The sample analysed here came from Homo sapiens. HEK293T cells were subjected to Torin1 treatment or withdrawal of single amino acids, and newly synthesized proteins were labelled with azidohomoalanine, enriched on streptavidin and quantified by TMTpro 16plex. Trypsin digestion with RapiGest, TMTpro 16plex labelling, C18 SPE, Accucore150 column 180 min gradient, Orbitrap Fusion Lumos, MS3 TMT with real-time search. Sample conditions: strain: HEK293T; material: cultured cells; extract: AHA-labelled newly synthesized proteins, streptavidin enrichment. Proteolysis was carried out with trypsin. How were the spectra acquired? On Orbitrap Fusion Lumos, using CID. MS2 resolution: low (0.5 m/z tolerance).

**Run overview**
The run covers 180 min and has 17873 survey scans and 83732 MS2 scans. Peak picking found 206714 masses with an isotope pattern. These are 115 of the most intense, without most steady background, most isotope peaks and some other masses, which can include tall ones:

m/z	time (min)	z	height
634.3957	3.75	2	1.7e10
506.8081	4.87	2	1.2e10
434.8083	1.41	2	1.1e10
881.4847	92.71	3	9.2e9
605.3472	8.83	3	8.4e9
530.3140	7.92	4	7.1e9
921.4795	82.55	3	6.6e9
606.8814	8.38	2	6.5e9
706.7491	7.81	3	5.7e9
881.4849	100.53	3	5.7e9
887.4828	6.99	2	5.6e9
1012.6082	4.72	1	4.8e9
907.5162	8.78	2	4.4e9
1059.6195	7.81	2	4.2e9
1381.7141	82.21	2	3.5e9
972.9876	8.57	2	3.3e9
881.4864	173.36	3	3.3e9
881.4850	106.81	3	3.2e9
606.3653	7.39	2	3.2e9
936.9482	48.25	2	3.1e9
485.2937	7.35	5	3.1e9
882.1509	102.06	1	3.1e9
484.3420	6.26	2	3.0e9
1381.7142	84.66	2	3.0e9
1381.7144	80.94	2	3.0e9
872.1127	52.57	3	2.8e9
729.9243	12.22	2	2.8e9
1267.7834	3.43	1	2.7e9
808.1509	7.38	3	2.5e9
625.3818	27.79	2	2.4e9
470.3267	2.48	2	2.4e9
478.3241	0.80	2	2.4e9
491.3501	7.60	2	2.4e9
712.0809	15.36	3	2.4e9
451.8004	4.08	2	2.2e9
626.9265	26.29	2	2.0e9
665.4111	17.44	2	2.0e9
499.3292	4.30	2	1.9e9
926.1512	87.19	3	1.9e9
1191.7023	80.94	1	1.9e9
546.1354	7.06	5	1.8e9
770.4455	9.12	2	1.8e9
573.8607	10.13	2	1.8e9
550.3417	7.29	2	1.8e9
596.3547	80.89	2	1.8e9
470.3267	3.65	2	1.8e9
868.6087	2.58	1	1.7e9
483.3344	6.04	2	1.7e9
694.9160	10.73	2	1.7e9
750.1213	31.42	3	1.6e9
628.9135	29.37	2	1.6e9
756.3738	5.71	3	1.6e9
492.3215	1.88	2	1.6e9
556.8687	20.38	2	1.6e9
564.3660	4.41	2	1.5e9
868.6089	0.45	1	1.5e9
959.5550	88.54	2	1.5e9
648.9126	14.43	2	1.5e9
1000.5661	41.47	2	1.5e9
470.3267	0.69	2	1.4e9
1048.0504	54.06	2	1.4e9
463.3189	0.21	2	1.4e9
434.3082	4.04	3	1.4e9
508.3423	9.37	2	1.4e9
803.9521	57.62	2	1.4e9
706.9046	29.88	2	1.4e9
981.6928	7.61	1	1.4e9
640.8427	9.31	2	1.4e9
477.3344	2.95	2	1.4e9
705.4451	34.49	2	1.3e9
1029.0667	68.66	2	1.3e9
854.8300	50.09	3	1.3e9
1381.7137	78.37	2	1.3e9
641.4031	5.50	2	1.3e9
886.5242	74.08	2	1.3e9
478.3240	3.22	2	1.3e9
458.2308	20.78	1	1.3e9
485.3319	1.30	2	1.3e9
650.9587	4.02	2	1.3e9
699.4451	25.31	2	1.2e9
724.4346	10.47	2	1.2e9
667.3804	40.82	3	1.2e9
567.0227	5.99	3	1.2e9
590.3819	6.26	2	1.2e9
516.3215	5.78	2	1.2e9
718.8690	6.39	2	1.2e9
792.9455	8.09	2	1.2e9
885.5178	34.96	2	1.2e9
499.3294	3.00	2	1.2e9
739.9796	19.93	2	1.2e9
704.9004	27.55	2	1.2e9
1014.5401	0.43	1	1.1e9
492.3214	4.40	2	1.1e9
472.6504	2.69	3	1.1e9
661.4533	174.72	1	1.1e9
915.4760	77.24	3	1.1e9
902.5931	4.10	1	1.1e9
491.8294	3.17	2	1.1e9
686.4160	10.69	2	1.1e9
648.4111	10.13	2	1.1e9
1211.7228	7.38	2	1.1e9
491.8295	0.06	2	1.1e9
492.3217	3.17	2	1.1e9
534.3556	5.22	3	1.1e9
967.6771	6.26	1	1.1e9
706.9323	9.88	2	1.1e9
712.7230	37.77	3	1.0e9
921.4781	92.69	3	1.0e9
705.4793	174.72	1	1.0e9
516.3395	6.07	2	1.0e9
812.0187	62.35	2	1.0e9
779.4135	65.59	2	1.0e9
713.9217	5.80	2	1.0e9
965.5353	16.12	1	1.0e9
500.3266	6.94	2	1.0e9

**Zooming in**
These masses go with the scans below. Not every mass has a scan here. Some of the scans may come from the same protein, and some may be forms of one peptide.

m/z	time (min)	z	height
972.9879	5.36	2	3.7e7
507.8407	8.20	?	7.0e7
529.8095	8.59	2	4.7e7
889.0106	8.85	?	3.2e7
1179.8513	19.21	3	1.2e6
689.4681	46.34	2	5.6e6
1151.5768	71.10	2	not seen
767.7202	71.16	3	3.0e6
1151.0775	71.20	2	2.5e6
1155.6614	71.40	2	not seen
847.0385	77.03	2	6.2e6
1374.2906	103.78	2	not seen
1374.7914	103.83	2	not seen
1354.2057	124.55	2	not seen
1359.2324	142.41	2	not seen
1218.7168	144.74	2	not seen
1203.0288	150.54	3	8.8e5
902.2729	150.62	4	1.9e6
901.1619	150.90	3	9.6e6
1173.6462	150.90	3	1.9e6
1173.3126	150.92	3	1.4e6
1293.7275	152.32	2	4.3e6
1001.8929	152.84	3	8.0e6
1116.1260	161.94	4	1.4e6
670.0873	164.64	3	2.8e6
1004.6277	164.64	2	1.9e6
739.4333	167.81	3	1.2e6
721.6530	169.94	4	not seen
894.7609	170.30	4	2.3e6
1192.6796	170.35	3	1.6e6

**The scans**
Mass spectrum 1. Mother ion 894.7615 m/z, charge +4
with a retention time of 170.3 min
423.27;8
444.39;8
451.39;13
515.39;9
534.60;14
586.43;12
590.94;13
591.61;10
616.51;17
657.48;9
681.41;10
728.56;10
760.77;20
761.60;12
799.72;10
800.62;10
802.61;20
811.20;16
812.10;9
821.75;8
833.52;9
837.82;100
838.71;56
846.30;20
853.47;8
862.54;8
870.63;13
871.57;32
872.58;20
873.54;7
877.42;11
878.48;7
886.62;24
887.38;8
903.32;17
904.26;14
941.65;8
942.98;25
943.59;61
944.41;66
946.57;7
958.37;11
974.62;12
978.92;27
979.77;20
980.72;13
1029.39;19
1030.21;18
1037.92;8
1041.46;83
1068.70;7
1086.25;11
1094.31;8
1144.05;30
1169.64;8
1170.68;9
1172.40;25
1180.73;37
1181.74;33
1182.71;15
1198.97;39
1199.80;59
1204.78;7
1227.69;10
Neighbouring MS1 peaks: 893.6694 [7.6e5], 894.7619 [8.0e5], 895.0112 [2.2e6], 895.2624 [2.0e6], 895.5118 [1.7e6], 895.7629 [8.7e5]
Match: (+304.21)-TPLPSAPVLPELTAIPLTAYGPMAAAAAAAAVVR 0.99
Interpreted peaks: 444.39 [y(4)], 515.39 [y(5)], 586.43 [y(6)], 616.51 [b(3)], 657.48 [y(7)], 728.56 [y(8)], 837.82 [y(18)++], 853.47 [b(6)-H2O or y(10)-NH3], 870.63 [y(10)], 871.57 [b(6)], 872.58 [b(6) M+1], 886.62 [y(19)++], 941.65 [y(11)], 942.98 [y(20)++], 978.92 [y(21)++], 1029.39 [y(22)++], 1094.31 [b(19)++], 1169.64 [y(13)], 1180.73 [b(9)], 1181.74 [b(9) M+1], 1198.97 [y(25)++]

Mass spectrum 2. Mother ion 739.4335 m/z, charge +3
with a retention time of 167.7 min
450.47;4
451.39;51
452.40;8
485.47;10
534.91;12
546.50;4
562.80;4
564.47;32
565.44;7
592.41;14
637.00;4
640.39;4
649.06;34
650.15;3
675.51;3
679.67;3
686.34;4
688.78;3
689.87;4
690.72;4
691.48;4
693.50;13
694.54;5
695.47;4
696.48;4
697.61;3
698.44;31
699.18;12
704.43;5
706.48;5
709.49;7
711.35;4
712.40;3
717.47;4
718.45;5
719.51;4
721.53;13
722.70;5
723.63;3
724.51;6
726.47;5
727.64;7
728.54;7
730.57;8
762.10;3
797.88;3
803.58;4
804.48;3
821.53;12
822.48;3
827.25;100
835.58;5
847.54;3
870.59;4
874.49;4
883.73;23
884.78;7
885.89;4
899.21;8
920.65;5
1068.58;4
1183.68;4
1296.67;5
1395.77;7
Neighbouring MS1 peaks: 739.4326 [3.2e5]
Match: (+304.21)-SFLAM(+15.99)VVDIVQELK(+304.21) 0.99
Interpreted peaks: 451.39 [y(1)], 452.40 [y(1) M+1], 485.47 [b(6)++], 534.91 [b(7)++], 564.47 [y(2)], 565.44 [y(2) M+1], 592.41 [b(8)++], 649.06 [b(9)++], 675.51 [y(3)-H2O], 693.50 [y(3)], 694.54 [y(3) M+1], 698.44 [b(10)++], 803.58 [y(4)-H2O], 821.53 [y(4)], 822.48 [y(4) M+1], 827.25 [b(12)++], 870.59 [b(5)], 883.73 [b(13)++], 920.65 [y(5)], 1068.58 [b(7)], 1183.68 [b(8)], 1296.67 [b(9)], 1395.77 [b(10)]

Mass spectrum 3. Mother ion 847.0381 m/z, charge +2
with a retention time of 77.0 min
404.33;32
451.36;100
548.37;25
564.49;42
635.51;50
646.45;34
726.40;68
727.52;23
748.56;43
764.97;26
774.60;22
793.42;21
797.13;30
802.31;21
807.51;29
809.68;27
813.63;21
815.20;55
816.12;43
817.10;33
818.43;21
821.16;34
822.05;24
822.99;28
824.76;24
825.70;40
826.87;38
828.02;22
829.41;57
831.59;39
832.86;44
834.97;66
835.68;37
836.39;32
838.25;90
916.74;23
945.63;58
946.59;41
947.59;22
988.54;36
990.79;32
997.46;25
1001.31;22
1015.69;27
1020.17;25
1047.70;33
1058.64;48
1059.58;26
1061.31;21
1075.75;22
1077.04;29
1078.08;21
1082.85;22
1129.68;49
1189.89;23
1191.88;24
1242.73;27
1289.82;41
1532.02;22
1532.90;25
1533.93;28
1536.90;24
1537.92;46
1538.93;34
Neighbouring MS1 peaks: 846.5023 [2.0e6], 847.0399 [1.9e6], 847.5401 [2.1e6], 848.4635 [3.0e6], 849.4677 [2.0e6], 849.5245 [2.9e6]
Match: (+304.21)-VLEAEVLALK(+304.21) 0.99
Interpreted peaks: 404.33 [b(1)], 451.36 [y(1)], 564.49 [y(2)], 635.51 [y(3)], 646.45 [b(3)], 748.56 [y(4)], 838.25 [p-H2O++], 945.63 [b(6)], 946.59 [b(6) M+1], 1047.70 [y(7)], 1058.64 [b(7)], 1059.58 [b(7) M+1], 1129.68 [b(8)], 1242.73 [b(9)], 1289.82 [y(9)]

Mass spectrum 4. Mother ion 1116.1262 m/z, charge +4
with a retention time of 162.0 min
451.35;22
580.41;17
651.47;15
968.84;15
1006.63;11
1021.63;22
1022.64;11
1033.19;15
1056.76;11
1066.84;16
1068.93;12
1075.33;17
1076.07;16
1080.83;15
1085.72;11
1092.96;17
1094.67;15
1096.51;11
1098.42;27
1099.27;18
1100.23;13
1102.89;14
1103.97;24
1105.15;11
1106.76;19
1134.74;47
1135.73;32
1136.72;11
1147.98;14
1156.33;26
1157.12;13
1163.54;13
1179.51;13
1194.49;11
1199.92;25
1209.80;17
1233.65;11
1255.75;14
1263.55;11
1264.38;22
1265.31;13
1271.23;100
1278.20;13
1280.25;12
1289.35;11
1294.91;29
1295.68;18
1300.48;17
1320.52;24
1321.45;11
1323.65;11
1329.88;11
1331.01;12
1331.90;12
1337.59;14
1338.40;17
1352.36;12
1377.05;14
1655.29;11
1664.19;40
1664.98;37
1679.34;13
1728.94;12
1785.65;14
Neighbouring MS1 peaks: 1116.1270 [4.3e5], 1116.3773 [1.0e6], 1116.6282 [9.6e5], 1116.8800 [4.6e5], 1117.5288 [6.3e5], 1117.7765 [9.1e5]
Match: (+304.21)-ALGTGFGIIPVGGTYLIQSVPAELNMDHTVVLQLAEK(+304.21) at M+1 0.35; or (+304.21)-ALGTGFGIIPVGGTYLIQ(+0.98)SVPAELNMDHTVVLQLAEK(+304.21) 0.25
Interpreted peaks for the first candidate: 451.35 [y(1)], 580.41 [y(2)], 651.47 [y(3)], 1021.63 [b(8)], 1022.64 [b(8) M+1], 1066.84 [b(19)-H2O++], 1076.07 [b(19)++], 1106.76 [y(17)++ or a(9)], 1134.74 [b(9)], 1135.73 [b(9) M+1], 1156.33 [y(18)++], 1199.92 [y(19)++], 1320.52 [y(21)++], 1377.05 [y(22)++], 1664.19 [y(28)++], 1679.34 [b(30)++]

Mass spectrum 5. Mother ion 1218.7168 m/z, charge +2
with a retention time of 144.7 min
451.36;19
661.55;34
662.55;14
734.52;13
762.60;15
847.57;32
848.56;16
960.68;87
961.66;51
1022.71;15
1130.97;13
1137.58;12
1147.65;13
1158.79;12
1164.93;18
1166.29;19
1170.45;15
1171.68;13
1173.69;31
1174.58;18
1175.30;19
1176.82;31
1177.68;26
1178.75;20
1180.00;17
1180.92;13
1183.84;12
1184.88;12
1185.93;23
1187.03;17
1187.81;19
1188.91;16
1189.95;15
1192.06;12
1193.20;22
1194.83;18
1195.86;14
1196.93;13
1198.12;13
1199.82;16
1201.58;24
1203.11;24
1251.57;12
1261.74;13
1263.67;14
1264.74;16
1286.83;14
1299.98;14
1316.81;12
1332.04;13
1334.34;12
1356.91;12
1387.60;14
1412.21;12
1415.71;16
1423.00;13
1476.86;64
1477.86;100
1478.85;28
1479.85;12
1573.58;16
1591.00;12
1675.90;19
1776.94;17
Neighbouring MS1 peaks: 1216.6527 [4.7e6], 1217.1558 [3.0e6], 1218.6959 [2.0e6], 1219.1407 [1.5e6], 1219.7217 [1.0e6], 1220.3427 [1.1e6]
Match: (+304.21)-ATQELIPIEDFITPLK(+304.21) 0.99
Interpreted peaks: 451.36 [y(1)], 661.55 [y(3)], 662.55 [y(3) M+1], 734.52 [b(4)], 762.60 [y(4)], 847.57 [b(5)], 848.56 [b(5) M+1], 960.68 [b(6)], 961.66 [b(6) M+1], 1022.71 [y(6)], 1476.86 [y(10)]

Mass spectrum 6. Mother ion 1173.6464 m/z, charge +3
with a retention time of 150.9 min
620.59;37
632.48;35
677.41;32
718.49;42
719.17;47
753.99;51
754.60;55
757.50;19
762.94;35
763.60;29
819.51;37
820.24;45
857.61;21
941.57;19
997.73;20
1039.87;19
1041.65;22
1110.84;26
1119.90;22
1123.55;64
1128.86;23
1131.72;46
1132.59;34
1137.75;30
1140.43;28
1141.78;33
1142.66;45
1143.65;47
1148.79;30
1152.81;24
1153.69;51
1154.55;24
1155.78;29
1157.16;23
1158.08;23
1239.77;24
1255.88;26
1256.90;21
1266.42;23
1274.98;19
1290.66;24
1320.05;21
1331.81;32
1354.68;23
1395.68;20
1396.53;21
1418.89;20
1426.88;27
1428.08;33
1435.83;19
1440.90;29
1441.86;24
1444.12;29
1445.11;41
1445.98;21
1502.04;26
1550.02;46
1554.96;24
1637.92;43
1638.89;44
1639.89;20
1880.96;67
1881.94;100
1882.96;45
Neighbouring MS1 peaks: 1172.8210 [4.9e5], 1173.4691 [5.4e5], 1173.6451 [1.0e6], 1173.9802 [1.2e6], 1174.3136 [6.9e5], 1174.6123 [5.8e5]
Match: (+304.21)-VLDLHDNQLTALPDDLGQ(+0.98)LTALQVLNVER 0.80
Interpreted peaks: 620.59 [b(8)++], 632.48 [b(3)], 762.94 [b(11)++], 819.51 [b(12)++], 857.61 [y(7)], 941.57 [y(17)++], 997.73 [b(6)], 1039.87 [b(16)++], 1041.65 [y(9)], 1140.43 [y(21)++], 1142.66 [y(10)], 1239.77 [b(8) or b(20)++], 1255.88 [y(11)], 1256.90 [y(11) M+1], 1266.42 [b(21)-H2O++], 1274.98 [b(21)++], 1331.81 [b(22)++], 1395.68 [b(23)++], 1444.12 [y(26)++], 1445.11 [b(24)++], 1502.04 [b(25)++ or y(27)++], 1554.96 [y(14)], 1637.92 [b(12)], 1638.89 [b(12) M+1], 1881.94 [y(17)], 1882.96 [y(17) M+1]

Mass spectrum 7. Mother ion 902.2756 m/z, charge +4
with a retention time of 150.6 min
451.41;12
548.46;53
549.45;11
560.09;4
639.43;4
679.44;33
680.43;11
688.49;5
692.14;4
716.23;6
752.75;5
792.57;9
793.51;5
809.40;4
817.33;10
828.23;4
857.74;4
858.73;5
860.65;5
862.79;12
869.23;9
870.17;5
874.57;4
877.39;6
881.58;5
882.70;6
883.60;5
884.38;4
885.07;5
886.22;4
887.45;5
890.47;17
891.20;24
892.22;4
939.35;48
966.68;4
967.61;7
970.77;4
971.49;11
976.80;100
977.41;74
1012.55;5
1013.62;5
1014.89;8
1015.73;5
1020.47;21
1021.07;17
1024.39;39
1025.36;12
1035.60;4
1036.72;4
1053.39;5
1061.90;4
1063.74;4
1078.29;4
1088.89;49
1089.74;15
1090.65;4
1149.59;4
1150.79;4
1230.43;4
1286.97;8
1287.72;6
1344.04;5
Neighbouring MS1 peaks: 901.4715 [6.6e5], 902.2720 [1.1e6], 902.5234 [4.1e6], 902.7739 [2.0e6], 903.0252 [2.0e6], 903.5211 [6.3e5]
Match: (+304.21)-GIK(+304.21)NQLIEQFPGIEPWLNQIMPK(+304.21) 0.99
Interpreted peaks: 451.41 [y(1)], 548.46 [y(2)], 549.45 [y(2) M+1], 679.44 [y(3)], 680.43 [y(3) M+1], 792.57 [y(4)], 793.51 [y(4) M+1], 817.33 [b(9)++], 890.47 [b(10)++ or b(3)-NH3], 939.35 [b(11)++], 967.61 [b(12)++], 1024.39 [b(13)++], 1088.89 [b(14)++], 1230.43 [b(16)++], 1286.97 [b(17)++], 1344.04 [b(18)++]

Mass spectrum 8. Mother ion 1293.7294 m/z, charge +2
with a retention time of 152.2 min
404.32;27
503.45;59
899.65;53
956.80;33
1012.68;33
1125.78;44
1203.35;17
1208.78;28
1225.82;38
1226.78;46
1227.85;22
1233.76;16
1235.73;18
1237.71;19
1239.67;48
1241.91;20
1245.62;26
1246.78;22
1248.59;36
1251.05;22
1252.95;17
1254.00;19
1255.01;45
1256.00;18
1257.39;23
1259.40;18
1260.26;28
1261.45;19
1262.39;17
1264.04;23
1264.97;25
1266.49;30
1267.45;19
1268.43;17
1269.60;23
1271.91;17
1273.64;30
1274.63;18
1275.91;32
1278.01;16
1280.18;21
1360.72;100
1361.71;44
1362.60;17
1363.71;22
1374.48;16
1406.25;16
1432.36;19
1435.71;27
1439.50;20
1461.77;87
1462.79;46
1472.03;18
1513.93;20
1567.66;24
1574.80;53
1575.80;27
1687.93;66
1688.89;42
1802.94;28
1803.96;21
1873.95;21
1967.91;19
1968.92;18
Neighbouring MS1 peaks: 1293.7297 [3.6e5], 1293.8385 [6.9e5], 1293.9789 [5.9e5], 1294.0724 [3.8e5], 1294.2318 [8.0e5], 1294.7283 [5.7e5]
Match: (+304.21)-VVPLADIITPNQFEAELLSGR 0.90
Interpreted peaks: 404.32 [b(1)], 503.45 [b(2)], 899.65 [b(6)], 1012.68 [b(7)], 1125.78 [b(8)], 1208.78 [b(9)-H2O], 1226.78 [b(9)], 1227.85 [b(9) M+1], 1245.62 [y(11)-H2O], 1246.78 [y(11)-H2O M+1], 1360.72 [y(12)], 1361.71 [y(12) M+1], 1461.77 [y(13)], 1462.79 [y(13) M+1], 1574.80 [y(14)], 1575.80 [y(14) M+1], 1687.93 [y(15)], 1688.89 [y(15) M+1], 1802.94 [y(16)], 1803.96 [y(16) M+1], 1873.95 [y(17)]

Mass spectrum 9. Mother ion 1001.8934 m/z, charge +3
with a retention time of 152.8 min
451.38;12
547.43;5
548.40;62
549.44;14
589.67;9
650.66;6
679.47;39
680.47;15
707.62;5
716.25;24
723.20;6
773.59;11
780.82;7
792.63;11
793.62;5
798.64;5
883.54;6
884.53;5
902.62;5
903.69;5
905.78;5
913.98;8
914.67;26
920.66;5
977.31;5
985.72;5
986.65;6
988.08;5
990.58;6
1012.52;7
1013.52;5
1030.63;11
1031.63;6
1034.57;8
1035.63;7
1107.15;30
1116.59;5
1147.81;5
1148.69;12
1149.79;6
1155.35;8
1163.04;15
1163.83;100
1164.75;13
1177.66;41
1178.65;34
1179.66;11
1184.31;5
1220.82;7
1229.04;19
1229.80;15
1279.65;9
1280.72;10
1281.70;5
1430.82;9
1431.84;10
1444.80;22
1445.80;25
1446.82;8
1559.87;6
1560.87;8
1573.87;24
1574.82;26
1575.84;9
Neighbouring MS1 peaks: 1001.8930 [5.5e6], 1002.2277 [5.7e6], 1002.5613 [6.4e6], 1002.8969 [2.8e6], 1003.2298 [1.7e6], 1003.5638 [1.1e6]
Against scan 7, this peptide measures about 602.41 Da lighter. Shared peaks include scan 7's y(1), y(2), y(3) and y(4). Shifted by that mass, divided by the ion's charge: scan 7's b(13)++ to 723.20 (b(10)++ here), b(17)++ to 985.72 (b(14)++ here).
Match: (+304.21)-NQLIEQFPGIEPWLNQIMPK(+304.21) 0.99
Interpreted peaks: 451.38 [y(1)], 547.43 [b(2)], 548.40 [y(2)], 549.44 [y(2) M+1], 679.47 [y(3)], 680.47 [y(3) M+1], 716.25 [y(9)++], 723.20 [b(10)++], 773.59 [b(4)], 792.63 [y(4)], 793.62 [y(4) M+1], 913.98 [y(13)++], 920.66 [y(5)], 985.72 [b(14)++], 1012.52 [b(6)-H2O], 1030.63 [b(6)], 1031.63 [b(6) M+1], 1034.57 [y(6)], 1116.59 [y(16)++], 1147.81 [y(7)], 1163.04 [b(17)++], 1177.66 [b(7)], 1178.65 [b(7) M+1], 1229.04 [b(18)++ or y(18)++], 1430.82 [y(9)], 1431.84 [y(9) M+1], 1444.80 [b(10)], 1559.87 [y(10)], 1573.87 [b(11)], 1574.82 [b(11) M+1]

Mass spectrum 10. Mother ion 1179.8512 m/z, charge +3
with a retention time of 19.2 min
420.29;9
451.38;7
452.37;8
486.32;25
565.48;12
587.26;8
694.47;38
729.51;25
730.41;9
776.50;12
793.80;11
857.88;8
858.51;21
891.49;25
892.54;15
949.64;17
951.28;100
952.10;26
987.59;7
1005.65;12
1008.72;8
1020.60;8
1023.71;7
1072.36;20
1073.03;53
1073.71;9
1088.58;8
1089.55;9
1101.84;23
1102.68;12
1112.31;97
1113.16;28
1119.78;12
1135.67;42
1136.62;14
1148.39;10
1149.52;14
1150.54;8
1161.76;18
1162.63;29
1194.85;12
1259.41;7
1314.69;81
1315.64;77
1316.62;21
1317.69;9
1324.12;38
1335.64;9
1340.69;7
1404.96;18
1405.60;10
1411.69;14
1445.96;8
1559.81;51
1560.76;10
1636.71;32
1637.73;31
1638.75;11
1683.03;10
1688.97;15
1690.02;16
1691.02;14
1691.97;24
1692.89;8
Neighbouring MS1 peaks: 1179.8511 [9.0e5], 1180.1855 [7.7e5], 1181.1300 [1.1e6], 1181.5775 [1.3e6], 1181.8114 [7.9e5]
Match: no peptide assigned

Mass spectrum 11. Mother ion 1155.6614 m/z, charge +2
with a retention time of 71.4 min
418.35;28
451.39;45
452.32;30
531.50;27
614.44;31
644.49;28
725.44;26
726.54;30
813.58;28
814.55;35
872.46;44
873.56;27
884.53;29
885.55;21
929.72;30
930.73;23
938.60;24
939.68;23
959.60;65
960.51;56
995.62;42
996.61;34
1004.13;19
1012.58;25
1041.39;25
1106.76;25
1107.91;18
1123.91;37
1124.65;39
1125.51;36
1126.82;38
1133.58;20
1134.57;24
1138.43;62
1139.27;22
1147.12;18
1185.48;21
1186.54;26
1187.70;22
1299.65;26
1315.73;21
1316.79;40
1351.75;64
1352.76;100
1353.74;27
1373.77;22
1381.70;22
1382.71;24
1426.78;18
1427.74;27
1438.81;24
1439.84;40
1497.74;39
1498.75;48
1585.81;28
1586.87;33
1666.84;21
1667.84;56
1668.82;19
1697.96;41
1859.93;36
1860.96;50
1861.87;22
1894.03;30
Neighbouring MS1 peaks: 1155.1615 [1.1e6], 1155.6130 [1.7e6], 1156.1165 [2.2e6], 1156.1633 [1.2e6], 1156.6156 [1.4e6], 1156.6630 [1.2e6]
Match: (+304.21)-ILIGIDEEQGPQVYK(+304.21) 0.99
Interpreted peaks: 418.35 [b(1)], 451.39 [y(1)], 531.50 [b(2)], 614.44 [y(2)], 644.49 [b(3)], 814.55 [b(5)], 929.72 [b(6)], 938.60 [y(5)], 995.62 [y(6)], 996.61 [y(6) M+1], 1106.76 [y(7)-NH3], 1107.91 [y(7)-NH3 M+1], 1315.73 [b(9)], 1381.70 [y(9)], 1666.84 [y(12)], 1859.93 [b(14)], 1860.96 [b(14) M+1]

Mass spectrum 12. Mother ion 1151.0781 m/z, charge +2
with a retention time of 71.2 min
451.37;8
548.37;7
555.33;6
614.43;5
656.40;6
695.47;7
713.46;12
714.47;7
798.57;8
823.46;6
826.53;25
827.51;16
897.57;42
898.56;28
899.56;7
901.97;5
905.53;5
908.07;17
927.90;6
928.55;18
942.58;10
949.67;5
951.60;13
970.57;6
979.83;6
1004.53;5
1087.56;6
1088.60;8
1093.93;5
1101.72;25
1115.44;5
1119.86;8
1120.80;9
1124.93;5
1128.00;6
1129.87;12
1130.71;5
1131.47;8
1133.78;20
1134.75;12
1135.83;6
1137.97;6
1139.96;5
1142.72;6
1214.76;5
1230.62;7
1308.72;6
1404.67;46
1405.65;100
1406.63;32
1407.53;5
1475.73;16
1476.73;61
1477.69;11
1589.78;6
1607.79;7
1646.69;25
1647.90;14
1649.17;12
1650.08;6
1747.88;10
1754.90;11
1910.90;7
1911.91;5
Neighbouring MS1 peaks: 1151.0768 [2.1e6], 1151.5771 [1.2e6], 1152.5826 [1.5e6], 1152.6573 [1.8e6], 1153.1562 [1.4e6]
Match: (+304.21)-SYTGLAPGYTYQFPEFR 0.99
Interpreted peaks: 451.37 [y(3)], 548.37 [y(4)], 555.33 [b(2)], 656.40 [b(3)], 713.46 [b(4)], 714.47 [b(4) M+1], 798.57 [a(5)], 823.46 [y(6)], 826.53 [b(5)], 827.51 [b(5) M+1], 897.57 [b(6)], 898.56 [b(6) M+1], 1087.56 [y(8)], 1214.76 [b(9)], 1404.67 [y(11)], 1475.73 [y(12)], 1589.78 [b(12)-NH3]

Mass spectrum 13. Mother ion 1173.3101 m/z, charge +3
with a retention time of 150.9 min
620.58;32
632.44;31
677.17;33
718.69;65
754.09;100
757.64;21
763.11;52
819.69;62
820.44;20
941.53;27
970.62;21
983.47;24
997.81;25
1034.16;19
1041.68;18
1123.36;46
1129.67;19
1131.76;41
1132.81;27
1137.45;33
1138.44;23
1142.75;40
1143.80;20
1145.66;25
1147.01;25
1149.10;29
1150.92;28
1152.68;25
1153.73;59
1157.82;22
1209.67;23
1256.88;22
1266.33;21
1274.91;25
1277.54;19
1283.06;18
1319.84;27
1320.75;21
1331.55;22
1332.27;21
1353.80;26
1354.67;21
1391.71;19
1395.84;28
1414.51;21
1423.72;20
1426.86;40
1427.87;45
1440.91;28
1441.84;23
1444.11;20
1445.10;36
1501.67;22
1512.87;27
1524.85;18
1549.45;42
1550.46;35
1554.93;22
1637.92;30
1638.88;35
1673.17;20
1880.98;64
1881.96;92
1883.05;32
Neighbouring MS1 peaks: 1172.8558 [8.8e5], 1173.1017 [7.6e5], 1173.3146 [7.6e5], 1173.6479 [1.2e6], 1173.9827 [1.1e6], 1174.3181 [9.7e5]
Match: (+304.21)-VLDLHDNQLTALPDDLGQLTALQVLNVER 0.99
Interpreted peaks: 620.58 [b(8)++], 632.44 [b(3)], 677.17 [b(9)++], 763.11 [b(11)++], 819.69 [b(12)++], 970.62 [y(8)], 983.47 [b(15)++], 997.81 [y(18)++], 1041.68 [y(9)], 1123.36 [b(18)-H2O++], 1142.75 [y(10)], 1143.80 [y(10) M+1], 1274.91 [b(21)++], 1331.55 [b(22)++], 1440.91 [y(13)], 1441.84 [y(13) M+1], 1444.11 [y(26)++], 1445.10 [b(24)++], 1501.67 [b(25)++ or y(27)++], 1524.85 [b(11)], 1637.92 [b(12)], 1638.88 [b(12) M+1], 1880.98 [y(17)]

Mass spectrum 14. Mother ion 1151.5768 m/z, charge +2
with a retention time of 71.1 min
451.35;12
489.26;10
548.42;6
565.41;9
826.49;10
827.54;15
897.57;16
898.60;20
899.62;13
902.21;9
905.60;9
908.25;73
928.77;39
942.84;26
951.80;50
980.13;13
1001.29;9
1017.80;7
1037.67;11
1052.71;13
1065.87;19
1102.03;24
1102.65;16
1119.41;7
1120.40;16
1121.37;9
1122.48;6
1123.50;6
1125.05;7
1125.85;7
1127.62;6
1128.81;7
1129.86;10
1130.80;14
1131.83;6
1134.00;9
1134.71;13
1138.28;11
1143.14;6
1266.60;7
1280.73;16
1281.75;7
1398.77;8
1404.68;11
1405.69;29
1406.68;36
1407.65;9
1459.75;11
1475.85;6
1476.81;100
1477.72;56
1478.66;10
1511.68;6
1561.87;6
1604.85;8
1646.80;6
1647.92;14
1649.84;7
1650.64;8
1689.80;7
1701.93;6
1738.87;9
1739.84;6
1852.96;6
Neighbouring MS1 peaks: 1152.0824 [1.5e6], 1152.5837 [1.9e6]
Match: (+304.21)-SYTGLAPGYTYQ(+0.98)FPEFR 0.20; or (+304.21)-SYTGLAPGYTYQFPEFR at M+1 0.05
Interpreted peaks for the first candidate: 451.35 [y(3)], 548.42 [y(4)], 826.49 [b(5)], 897.57 [b(6)], 1405.69 [y(11)], 1459.75 [y(12)-NH3], 1476.81 [y(12)], 1477.72 [y(12) M+1], 1646.80 [y(14)]

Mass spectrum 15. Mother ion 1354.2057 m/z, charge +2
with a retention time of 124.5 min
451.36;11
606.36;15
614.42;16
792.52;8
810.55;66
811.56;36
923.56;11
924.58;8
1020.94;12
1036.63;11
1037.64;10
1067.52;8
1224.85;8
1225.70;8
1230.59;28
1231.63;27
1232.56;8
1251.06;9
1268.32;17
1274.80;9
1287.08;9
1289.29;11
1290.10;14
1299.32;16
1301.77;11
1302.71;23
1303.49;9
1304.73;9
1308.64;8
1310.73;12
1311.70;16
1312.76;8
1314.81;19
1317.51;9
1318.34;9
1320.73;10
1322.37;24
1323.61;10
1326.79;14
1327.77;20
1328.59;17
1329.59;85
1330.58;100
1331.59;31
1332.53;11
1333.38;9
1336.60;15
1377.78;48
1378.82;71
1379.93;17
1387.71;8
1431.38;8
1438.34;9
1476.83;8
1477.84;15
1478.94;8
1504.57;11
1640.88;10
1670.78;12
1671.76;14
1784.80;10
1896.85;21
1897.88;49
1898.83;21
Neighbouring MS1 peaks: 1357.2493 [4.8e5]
Match: (+304.21)-WDGEGSMYVPEDLLPVYK(+304.21) at M+1 0.99
Interpreted peaks: 451.36 [y(1)], 606.36 [b(2)], 614.42 [y(2)], 792.52 [b(4) or y(4)-H2O], 810.55 [y(4)], 811.56 [y(4) M+1], 923.56 [y(5)], 924.58 [y(5) M+1], 1036.63 [y(6)], 1067.52 [b(7)], 1230.59 [b(8)], 1311.70 [b(9)-H2O], 1312.76 [b(9)-H2O M+1], 1329.59 [b(9)], 1377.78 [y(9)], 1476.83 [y(10)], 1670.78 [b(12)], 1671.76 [b(12) M+1], 1896.85 [b(14)]

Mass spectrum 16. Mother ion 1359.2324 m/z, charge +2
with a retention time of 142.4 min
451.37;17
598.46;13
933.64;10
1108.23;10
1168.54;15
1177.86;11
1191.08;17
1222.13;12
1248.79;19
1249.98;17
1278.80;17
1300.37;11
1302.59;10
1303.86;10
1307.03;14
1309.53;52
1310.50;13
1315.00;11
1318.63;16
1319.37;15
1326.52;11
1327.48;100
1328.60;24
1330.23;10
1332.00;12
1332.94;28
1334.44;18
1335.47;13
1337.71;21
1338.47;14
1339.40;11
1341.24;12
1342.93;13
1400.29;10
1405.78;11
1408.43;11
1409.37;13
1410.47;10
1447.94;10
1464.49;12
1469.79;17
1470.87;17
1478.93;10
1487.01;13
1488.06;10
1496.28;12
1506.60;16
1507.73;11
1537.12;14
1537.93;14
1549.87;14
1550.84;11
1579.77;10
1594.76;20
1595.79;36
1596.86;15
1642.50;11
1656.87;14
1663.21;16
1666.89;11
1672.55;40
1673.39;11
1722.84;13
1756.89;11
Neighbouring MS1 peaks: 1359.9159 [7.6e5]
Match: (+304.21)-YM(+15.99)NSGPVVAMVWEGLNVVK(+304.21) 0.90
Interpreted peaks: 451.37 [y(1)], 933.64 [y(6)], 1168.54 [b(8)], 1248.79 [y(8)], 1249.98 [y(8) M+1], 1469.79 [b(11)], 1470.87 [b(11) M+1], 1478.93 [y(10)], 1549.87 [y(11)], 1550.84 [y(11) M+1]

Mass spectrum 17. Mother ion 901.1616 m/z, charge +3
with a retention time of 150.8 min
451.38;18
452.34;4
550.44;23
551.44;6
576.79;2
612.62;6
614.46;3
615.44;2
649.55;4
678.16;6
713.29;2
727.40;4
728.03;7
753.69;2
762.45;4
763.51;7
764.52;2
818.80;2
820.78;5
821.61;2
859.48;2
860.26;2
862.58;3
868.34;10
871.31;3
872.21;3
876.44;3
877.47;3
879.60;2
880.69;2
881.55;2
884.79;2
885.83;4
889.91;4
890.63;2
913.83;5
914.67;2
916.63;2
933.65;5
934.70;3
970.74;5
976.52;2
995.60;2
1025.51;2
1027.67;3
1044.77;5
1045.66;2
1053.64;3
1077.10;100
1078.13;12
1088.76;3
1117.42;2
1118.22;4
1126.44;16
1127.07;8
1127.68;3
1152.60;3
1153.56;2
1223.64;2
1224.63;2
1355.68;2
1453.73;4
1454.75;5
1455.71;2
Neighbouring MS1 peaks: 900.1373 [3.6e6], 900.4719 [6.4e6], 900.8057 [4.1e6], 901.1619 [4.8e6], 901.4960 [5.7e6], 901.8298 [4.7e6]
Relative to scan 16, this peptide measures about 15.99 Da lighter. Recurring here: scan 16's y(1) and y(6). Shifted by that mass: scan 16's b(8) to 1152.60, b(11) to 1453.73.
Match: (+304.21)-YMNSGPVVAMVWEGLNVVK(+304.21) 0.99
Interpreted peaks: 451.38 [y(1)], 452.34 [y(1) M+1], 550.44 [y(2)], 551.44 [y(2) M+1], 649.55 [y(3)], 713.29 [b(3)], 727.40 [b(11)++], 763.51 [y(4)], 764.52 [y(4) M+1], 933.65 [y(6)], 934.70 [y(6) M+1], 1044.77 [y(7)-H2O], 1045.66 [y(7)-H2O M+1], 1053.64 [b(7)], 1126.44 [b(18)++], 1152.60 [b(8)], 1153.56 [b(8) M+1], 1223.64 [b(9)], 1224.63 [b(9) M+1], 1453.73 [b(11)]

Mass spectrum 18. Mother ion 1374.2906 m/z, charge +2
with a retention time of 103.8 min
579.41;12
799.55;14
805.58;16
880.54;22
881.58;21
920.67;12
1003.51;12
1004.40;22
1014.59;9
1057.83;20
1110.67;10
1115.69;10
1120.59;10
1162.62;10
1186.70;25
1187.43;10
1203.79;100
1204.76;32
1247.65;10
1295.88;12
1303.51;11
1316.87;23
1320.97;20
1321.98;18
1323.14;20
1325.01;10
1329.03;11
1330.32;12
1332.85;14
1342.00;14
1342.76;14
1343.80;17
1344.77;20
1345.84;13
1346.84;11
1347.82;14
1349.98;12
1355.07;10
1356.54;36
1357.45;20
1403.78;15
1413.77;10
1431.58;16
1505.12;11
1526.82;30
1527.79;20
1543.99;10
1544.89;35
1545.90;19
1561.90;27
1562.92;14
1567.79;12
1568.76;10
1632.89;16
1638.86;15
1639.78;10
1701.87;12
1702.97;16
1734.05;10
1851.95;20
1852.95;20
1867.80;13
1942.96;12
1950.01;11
Match: (+304.21)-APLNVTNTAGTSLPSVDLLQK(+304.21) 0.99
Interpreted peaks: 579.41 [y(2)], 799.55 [b(5)], 805.58 [y(4)], 920.67 [y(5)], 1014.59 [b(7)], 1115.69 [b(8)], 1186.70 [b(9)], 1203.79 [y(8)], 1204.76 [y(8) M+1], 1316.87 [y(9)], 1344.77 [b(11)], 1345.84 [b(11) M+1], 1403.78 [y(10)], 1413.77 [b(12)-H2O], 1526.82 [b(13)-H2O], 1527.79 [b(13)-H2O M+1], 1544.89 [b(13)], 1545.90 [b(13) M+1], 1561.90 [y(12)], 1562.92 [y(12) M+1], 1632.89 [y(13)], 1734.05 [y(14)], 1942.96 [b(17)]

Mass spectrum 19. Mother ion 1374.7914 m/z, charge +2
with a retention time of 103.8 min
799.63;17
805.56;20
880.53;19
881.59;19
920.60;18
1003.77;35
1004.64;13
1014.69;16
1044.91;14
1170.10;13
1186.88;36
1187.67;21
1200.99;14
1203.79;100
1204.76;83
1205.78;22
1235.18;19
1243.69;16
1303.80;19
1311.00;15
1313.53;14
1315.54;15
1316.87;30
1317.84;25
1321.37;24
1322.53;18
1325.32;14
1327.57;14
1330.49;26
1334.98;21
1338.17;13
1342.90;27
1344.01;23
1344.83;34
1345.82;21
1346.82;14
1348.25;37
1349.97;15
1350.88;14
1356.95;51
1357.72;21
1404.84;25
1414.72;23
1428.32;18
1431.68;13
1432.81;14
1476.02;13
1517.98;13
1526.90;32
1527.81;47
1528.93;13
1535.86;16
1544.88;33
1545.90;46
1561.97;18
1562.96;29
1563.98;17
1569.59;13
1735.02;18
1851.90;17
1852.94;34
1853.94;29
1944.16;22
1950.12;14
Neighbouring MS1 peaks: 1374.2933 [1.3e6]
Against scan 18, the neutral mass is about 1.00 Da heavier. Shared peaks include that scan's b(5), y(4), y(5), y(8), y(9) and y(12).
Match: (+304.21)-APLNVTN(+0.98)TAGTSLPSVDLLQK(+304.21) 0.65; or (+304.21)-APLNVTNTAGTSLPSVDLLQK(+304.21) at M+1 0.20
Interpreted peaks for the first candidate: 799.63 [b(5)], 805.56 [y(4)], 920.60 [y(5)], 1203.79 [y(8)], 1204.76 [y(8) M+1], 1316.87 [y(9)], 1317.84 [y(9) M+1], 1414.72 [b(12)-H2O], 1432.81 [b(12)], 1527.81 [b(13)-H2O], 1528.93 [b(13)-H2O M+1], 1545.90 [b(13)], 1561.97 [y(12)], 1944.16 [b(17)], 1950.12 [y(16)]

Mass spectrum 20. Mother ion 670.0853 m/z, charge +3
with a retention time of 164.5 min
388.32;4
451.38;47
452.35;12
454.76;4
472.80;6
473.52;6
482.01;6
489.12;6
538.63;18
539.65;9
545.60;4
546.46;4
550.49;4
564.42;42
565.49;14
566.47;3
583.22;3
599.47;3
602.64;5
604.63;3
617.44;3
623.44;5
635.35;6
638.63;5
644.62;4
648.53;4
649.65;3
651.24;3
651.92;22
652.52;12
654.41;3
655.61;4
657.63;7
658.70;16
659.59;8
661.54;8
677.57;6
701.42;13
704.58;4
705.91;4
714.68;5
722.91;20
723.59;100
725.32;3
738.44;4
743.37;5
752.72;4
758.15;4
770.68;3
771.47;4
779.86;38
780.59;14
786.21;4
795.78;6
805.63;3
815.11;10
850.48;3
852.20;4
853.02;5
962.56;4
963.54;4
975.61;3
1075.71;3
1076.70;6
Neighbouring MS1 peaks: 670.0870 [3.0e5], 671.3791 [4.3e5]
Match: (+304.21)-WALSSLLQQLLK(+304.21) 0.99
Interpreted peaks: 451.38 [y(1)], 452.35 [y(1) M+1], 538.63 [b(7)++], 564.42 [y(2)], 565.49 [y(2) M+1], 658.70 [y(9)-H2O++], 677.57 [y(3)], 722.91 [b(10)++], 779.86 [b(11)++], 805.63 [y(4)], 962.56 [b(6)], 1075.71 [b(7)]

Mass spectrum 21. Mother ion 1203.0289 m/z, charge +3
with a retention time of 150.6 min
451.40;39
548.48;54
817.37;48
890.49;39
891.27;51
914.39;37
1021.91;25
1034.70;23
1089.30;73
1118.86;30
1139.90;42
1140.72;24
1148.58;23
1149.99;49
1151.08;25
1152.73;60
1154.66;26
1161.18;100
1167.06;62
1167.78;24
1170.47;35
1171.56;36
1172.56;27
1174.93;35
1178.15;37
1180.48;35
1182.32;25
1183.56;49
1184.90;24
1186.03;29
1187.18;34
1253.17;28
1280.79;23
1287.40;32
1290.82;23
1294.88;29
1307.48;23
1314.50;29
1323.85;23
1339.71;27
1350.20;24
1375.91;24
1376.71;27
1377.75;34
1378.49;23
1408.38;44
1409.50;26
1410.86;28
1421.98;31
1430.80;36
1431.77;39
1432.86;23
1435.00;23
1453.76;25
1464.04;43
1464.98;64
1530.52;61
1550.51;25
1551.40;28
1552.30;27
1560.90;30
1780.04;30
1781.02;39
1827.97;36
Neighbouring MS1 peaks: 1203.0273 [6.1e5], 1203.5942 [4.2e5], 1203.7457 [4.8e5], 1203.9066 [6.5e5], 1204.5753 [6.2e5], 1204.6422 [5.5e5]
Match: (+304.21)-GIK(+304.21)N(+0.98)QLIEQFPGIEPWLNQIMPK(+304.21) 0.40; or (+304.21)-GIK(+304.21)NQLIEQFPGIEPWLN(+0.98)QIMPK(+304.21) 0.20; or (+304.21)-GIK(+304.21)NQ(+0.98)LIEQFPGIEPWLNQIMPK(+304.21) 0.15; or (+304.21)-GIK(+304.21)NQLIEQ(+0.98)FPGIEPWLNQIMPK(+304.21) 0.10
Interpreted peaks for the first candidate: 451.40 [y(1)], 548.48 [y(2)], 817.37 [b(9)++], 891.27 [b(10)++], 914.39 [y(13)++], 1034.70 [y(6)], 1089.30 [b(14)++], 1287.40 [b(17)++], 1376.71 [b(7)], 1408.38 [b(19)++], 1430.80 [y(9)], 1431.77 [y(9) M+1], 1464.98 [b(20)++], 1530.52 [b(21)++], 1781.02 [b(10)]

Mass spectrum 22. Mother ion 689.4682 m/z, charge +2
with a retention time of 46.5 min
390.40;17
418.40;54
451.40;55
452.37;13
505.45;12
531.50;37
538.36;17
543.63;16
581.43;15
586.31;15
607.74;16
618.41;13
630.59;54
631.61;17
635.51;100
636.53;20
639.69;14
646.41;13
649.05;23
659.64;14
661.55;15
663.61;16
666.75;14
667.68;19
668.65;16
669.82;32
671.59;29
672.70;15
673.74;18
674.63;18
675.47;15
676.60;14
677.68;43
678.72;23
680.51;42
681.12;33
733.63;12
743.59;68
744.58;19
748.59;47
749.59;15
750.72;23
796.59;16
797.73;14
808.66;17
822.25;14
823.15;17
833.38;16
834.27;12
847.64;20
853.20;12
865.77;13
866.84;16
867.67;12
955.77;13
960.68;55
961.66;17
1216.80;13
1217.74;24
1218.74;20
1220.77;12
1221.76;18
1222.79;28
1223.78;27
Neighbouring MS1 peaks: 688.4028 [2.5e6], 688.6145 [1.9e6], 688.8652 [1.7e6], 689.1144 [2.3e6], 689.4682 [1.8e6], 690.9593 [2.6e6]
Match: (+304.21)-ILVIPSK(+304.21) 0.99
Interpreted peaks: 390.40 [a(1)], 418.40 [b(1)], 451.40 [y(1)], 452.37 [y(1) M+1], 531.50 [b(2)], 538.36 [y(2)], 630.59 [b(3)], 631.61 [b(3) M+1], 635.51 [y(3)], 636.53 [y(3) M+1], 680.51 [p-H2O++], 743.59 [b(4)], 744.58 [b(4) M+1], 748.59 [y(4)], 749.59 [y(4) M+1], 847.64 [y(5)], 960.68 [y(6)], 961.66 [y(6) M+1]

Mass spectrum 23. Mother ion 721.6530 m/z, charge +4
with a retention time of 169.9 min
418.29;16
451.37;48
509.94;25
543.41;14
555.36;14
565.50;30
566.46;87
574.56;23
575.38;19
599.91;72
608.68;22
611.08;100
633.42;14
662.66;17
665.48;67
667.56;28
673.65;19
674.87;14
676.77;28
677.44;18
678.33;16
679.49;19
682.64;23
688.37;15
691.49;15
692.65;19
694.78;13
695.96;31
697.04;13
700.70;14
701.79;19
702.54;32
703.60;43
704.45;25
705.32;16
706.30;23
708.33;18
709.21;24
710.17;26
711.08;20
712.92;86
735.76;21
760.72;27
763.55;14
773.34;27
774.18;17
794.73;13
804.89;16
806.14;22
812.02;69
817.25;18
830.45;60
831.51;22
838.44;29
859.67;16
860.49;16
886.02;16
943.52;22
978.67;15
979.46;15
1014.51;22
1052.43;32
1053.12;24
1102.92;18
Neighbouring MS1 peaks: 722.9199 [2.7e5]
Match: no reliable match

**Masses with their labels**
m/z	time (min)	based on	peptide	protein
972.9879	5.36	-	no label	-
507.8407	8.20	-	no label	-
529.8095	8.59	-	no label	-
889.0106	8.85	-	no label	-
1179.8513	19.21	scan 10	no label	-
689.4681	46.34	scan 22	(+304.21)-ILVIPSK(+304.21)	LEMD3
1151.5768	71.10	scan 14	(+304.21)-SYTGLAPGYTYQ(+0.98)FPEFR (only a guess)	MSI1, if the peptide is right
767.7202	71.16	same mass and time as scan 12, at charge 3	(+304.21)-SYTGLAPGYTYQFPEFR	MSI1
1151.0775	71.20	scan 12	(+304.21)-SYTGLAPGYTYQFPEFR	MSI1
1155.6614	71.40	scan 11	(+304.21)-ILIGIDEEQGPQVYK(+304.21)	PSMA6
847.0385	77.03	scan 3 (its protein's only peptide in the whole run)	(+304.21)-VLEAEVLALK(+304.21)	NF2 (rests on one peptide)
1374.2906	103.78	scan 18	(+304.21)-APLNVTNTAGTSLPSVDLLQK(+304.21)	DCP1A
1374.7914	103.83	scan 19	(+304.21)-APLNVTN(+0.98)TAGTSLPSVDLLQK(+304.21) (uncertain)	DCP1A
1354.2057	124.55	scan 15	(+304.21)-WDGEGSMYVPEDLLPVYK(+304.21) at M+1	PDXK
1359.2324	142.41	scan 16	(+304.21)-YM(+15.99)NSGPVVAMVWEGLNVVK(+304.21)	NME2 (or a close relative)
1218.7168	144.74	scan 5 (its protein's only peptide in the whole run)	(+304.21)-ATQELIPIEDFITPLK(+304.21)	MRPL40 (rests on one peptide)
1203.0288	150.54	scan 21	(+304.21)-GIK(+304.21)N(+0.98)QLIEQFPGIEPWLNQIMPK(+304.21) (only a guess)	MCTS1, if the peptide is right
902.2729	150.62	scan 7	(+304.21)-GIK(+304.21)NQLIEQFPGIEPWLNQIMPK(+304.21)	MCTS1
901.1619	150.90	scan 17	(+304.21)-YMNSGPVVAMVWEGLNVVK(+304.21)	NME2 (or a close relative)
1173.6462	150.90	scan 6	(+304.21)-VLDLHDNQLTALPDDLGQ(+0.98)LTALQVLNVER (uncertain)	LRSAM1, if the peptide is right
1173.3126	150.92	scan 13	(+304.21)-VLDLHDNQLTALPDDLGQLTALQVLNVER	LRSAM1
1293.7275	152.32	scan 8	(+304.21)-VVPLADIITPNQFEAELLSGR	PDXK
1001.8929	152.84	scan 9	(+304.21)-NQLIEQFPGIEPWLNQIMPK(+304.21)	MCTS1
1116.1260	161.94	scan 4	(+304.21)-ALGTGFGIIPVGGTYLIQSVPAELNMDHTVVLQLAEK(+304.21) at M+1 (only a guess)	SNF8, if the peptide is right
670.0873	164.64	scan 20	(+304.21)-WALSSLLQQLLK(+304.21)	LRSAM1
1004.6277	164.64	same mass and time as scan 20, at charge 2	(+304.21)-WALSSLLQQLLK(+304.21)	LRSAM1
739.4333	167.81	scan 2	(+304.21)-SFLAM(+15.99)VVDIVQELK(+304.21)	PDXK
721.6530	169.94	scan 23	no label	-
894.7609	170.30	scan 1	(+304.21)-TPLPSAPVLPELTAIPLTAYGPMAAAAAAAAVVR	MSI1
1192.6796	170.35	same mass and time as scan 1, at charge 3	(+304.21)-TPLPSAPVLPELTAIPLTAYGPMAAAAAAAAVVR	MSI1

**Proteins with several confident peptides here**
- Scans 1 and 12: 2 peptides of RNA-binding protein Musashi homolog 1 (MSI1, O43347). These scans cover residues 231-247 and 251-284 of its 362 residues. Scan 14 may belong here too.
- Scans 2, 8 and 15: 3 peptides of Pyridoxal kinase (PDXK, O00764). These scans cover residues 89-102, 120-137 and 140-160 of its 312 residues.
- Scans 7 and 9: 2 peptides of Malignant T-cell-amplified sequence 1 (MCTS1, Q9ULC4). These scans cover residues 24-46 of its 181 residues. Scan 21 may belong here too.
- Scans 13 and 20: 2 peptides of E3 ubiquitin-protein ligase LRSAM1 (LRSAM1, Q6UWE0). These scans cover residues 85-113 and 509-520 of its 723 residues. Scan 6 may belong here too.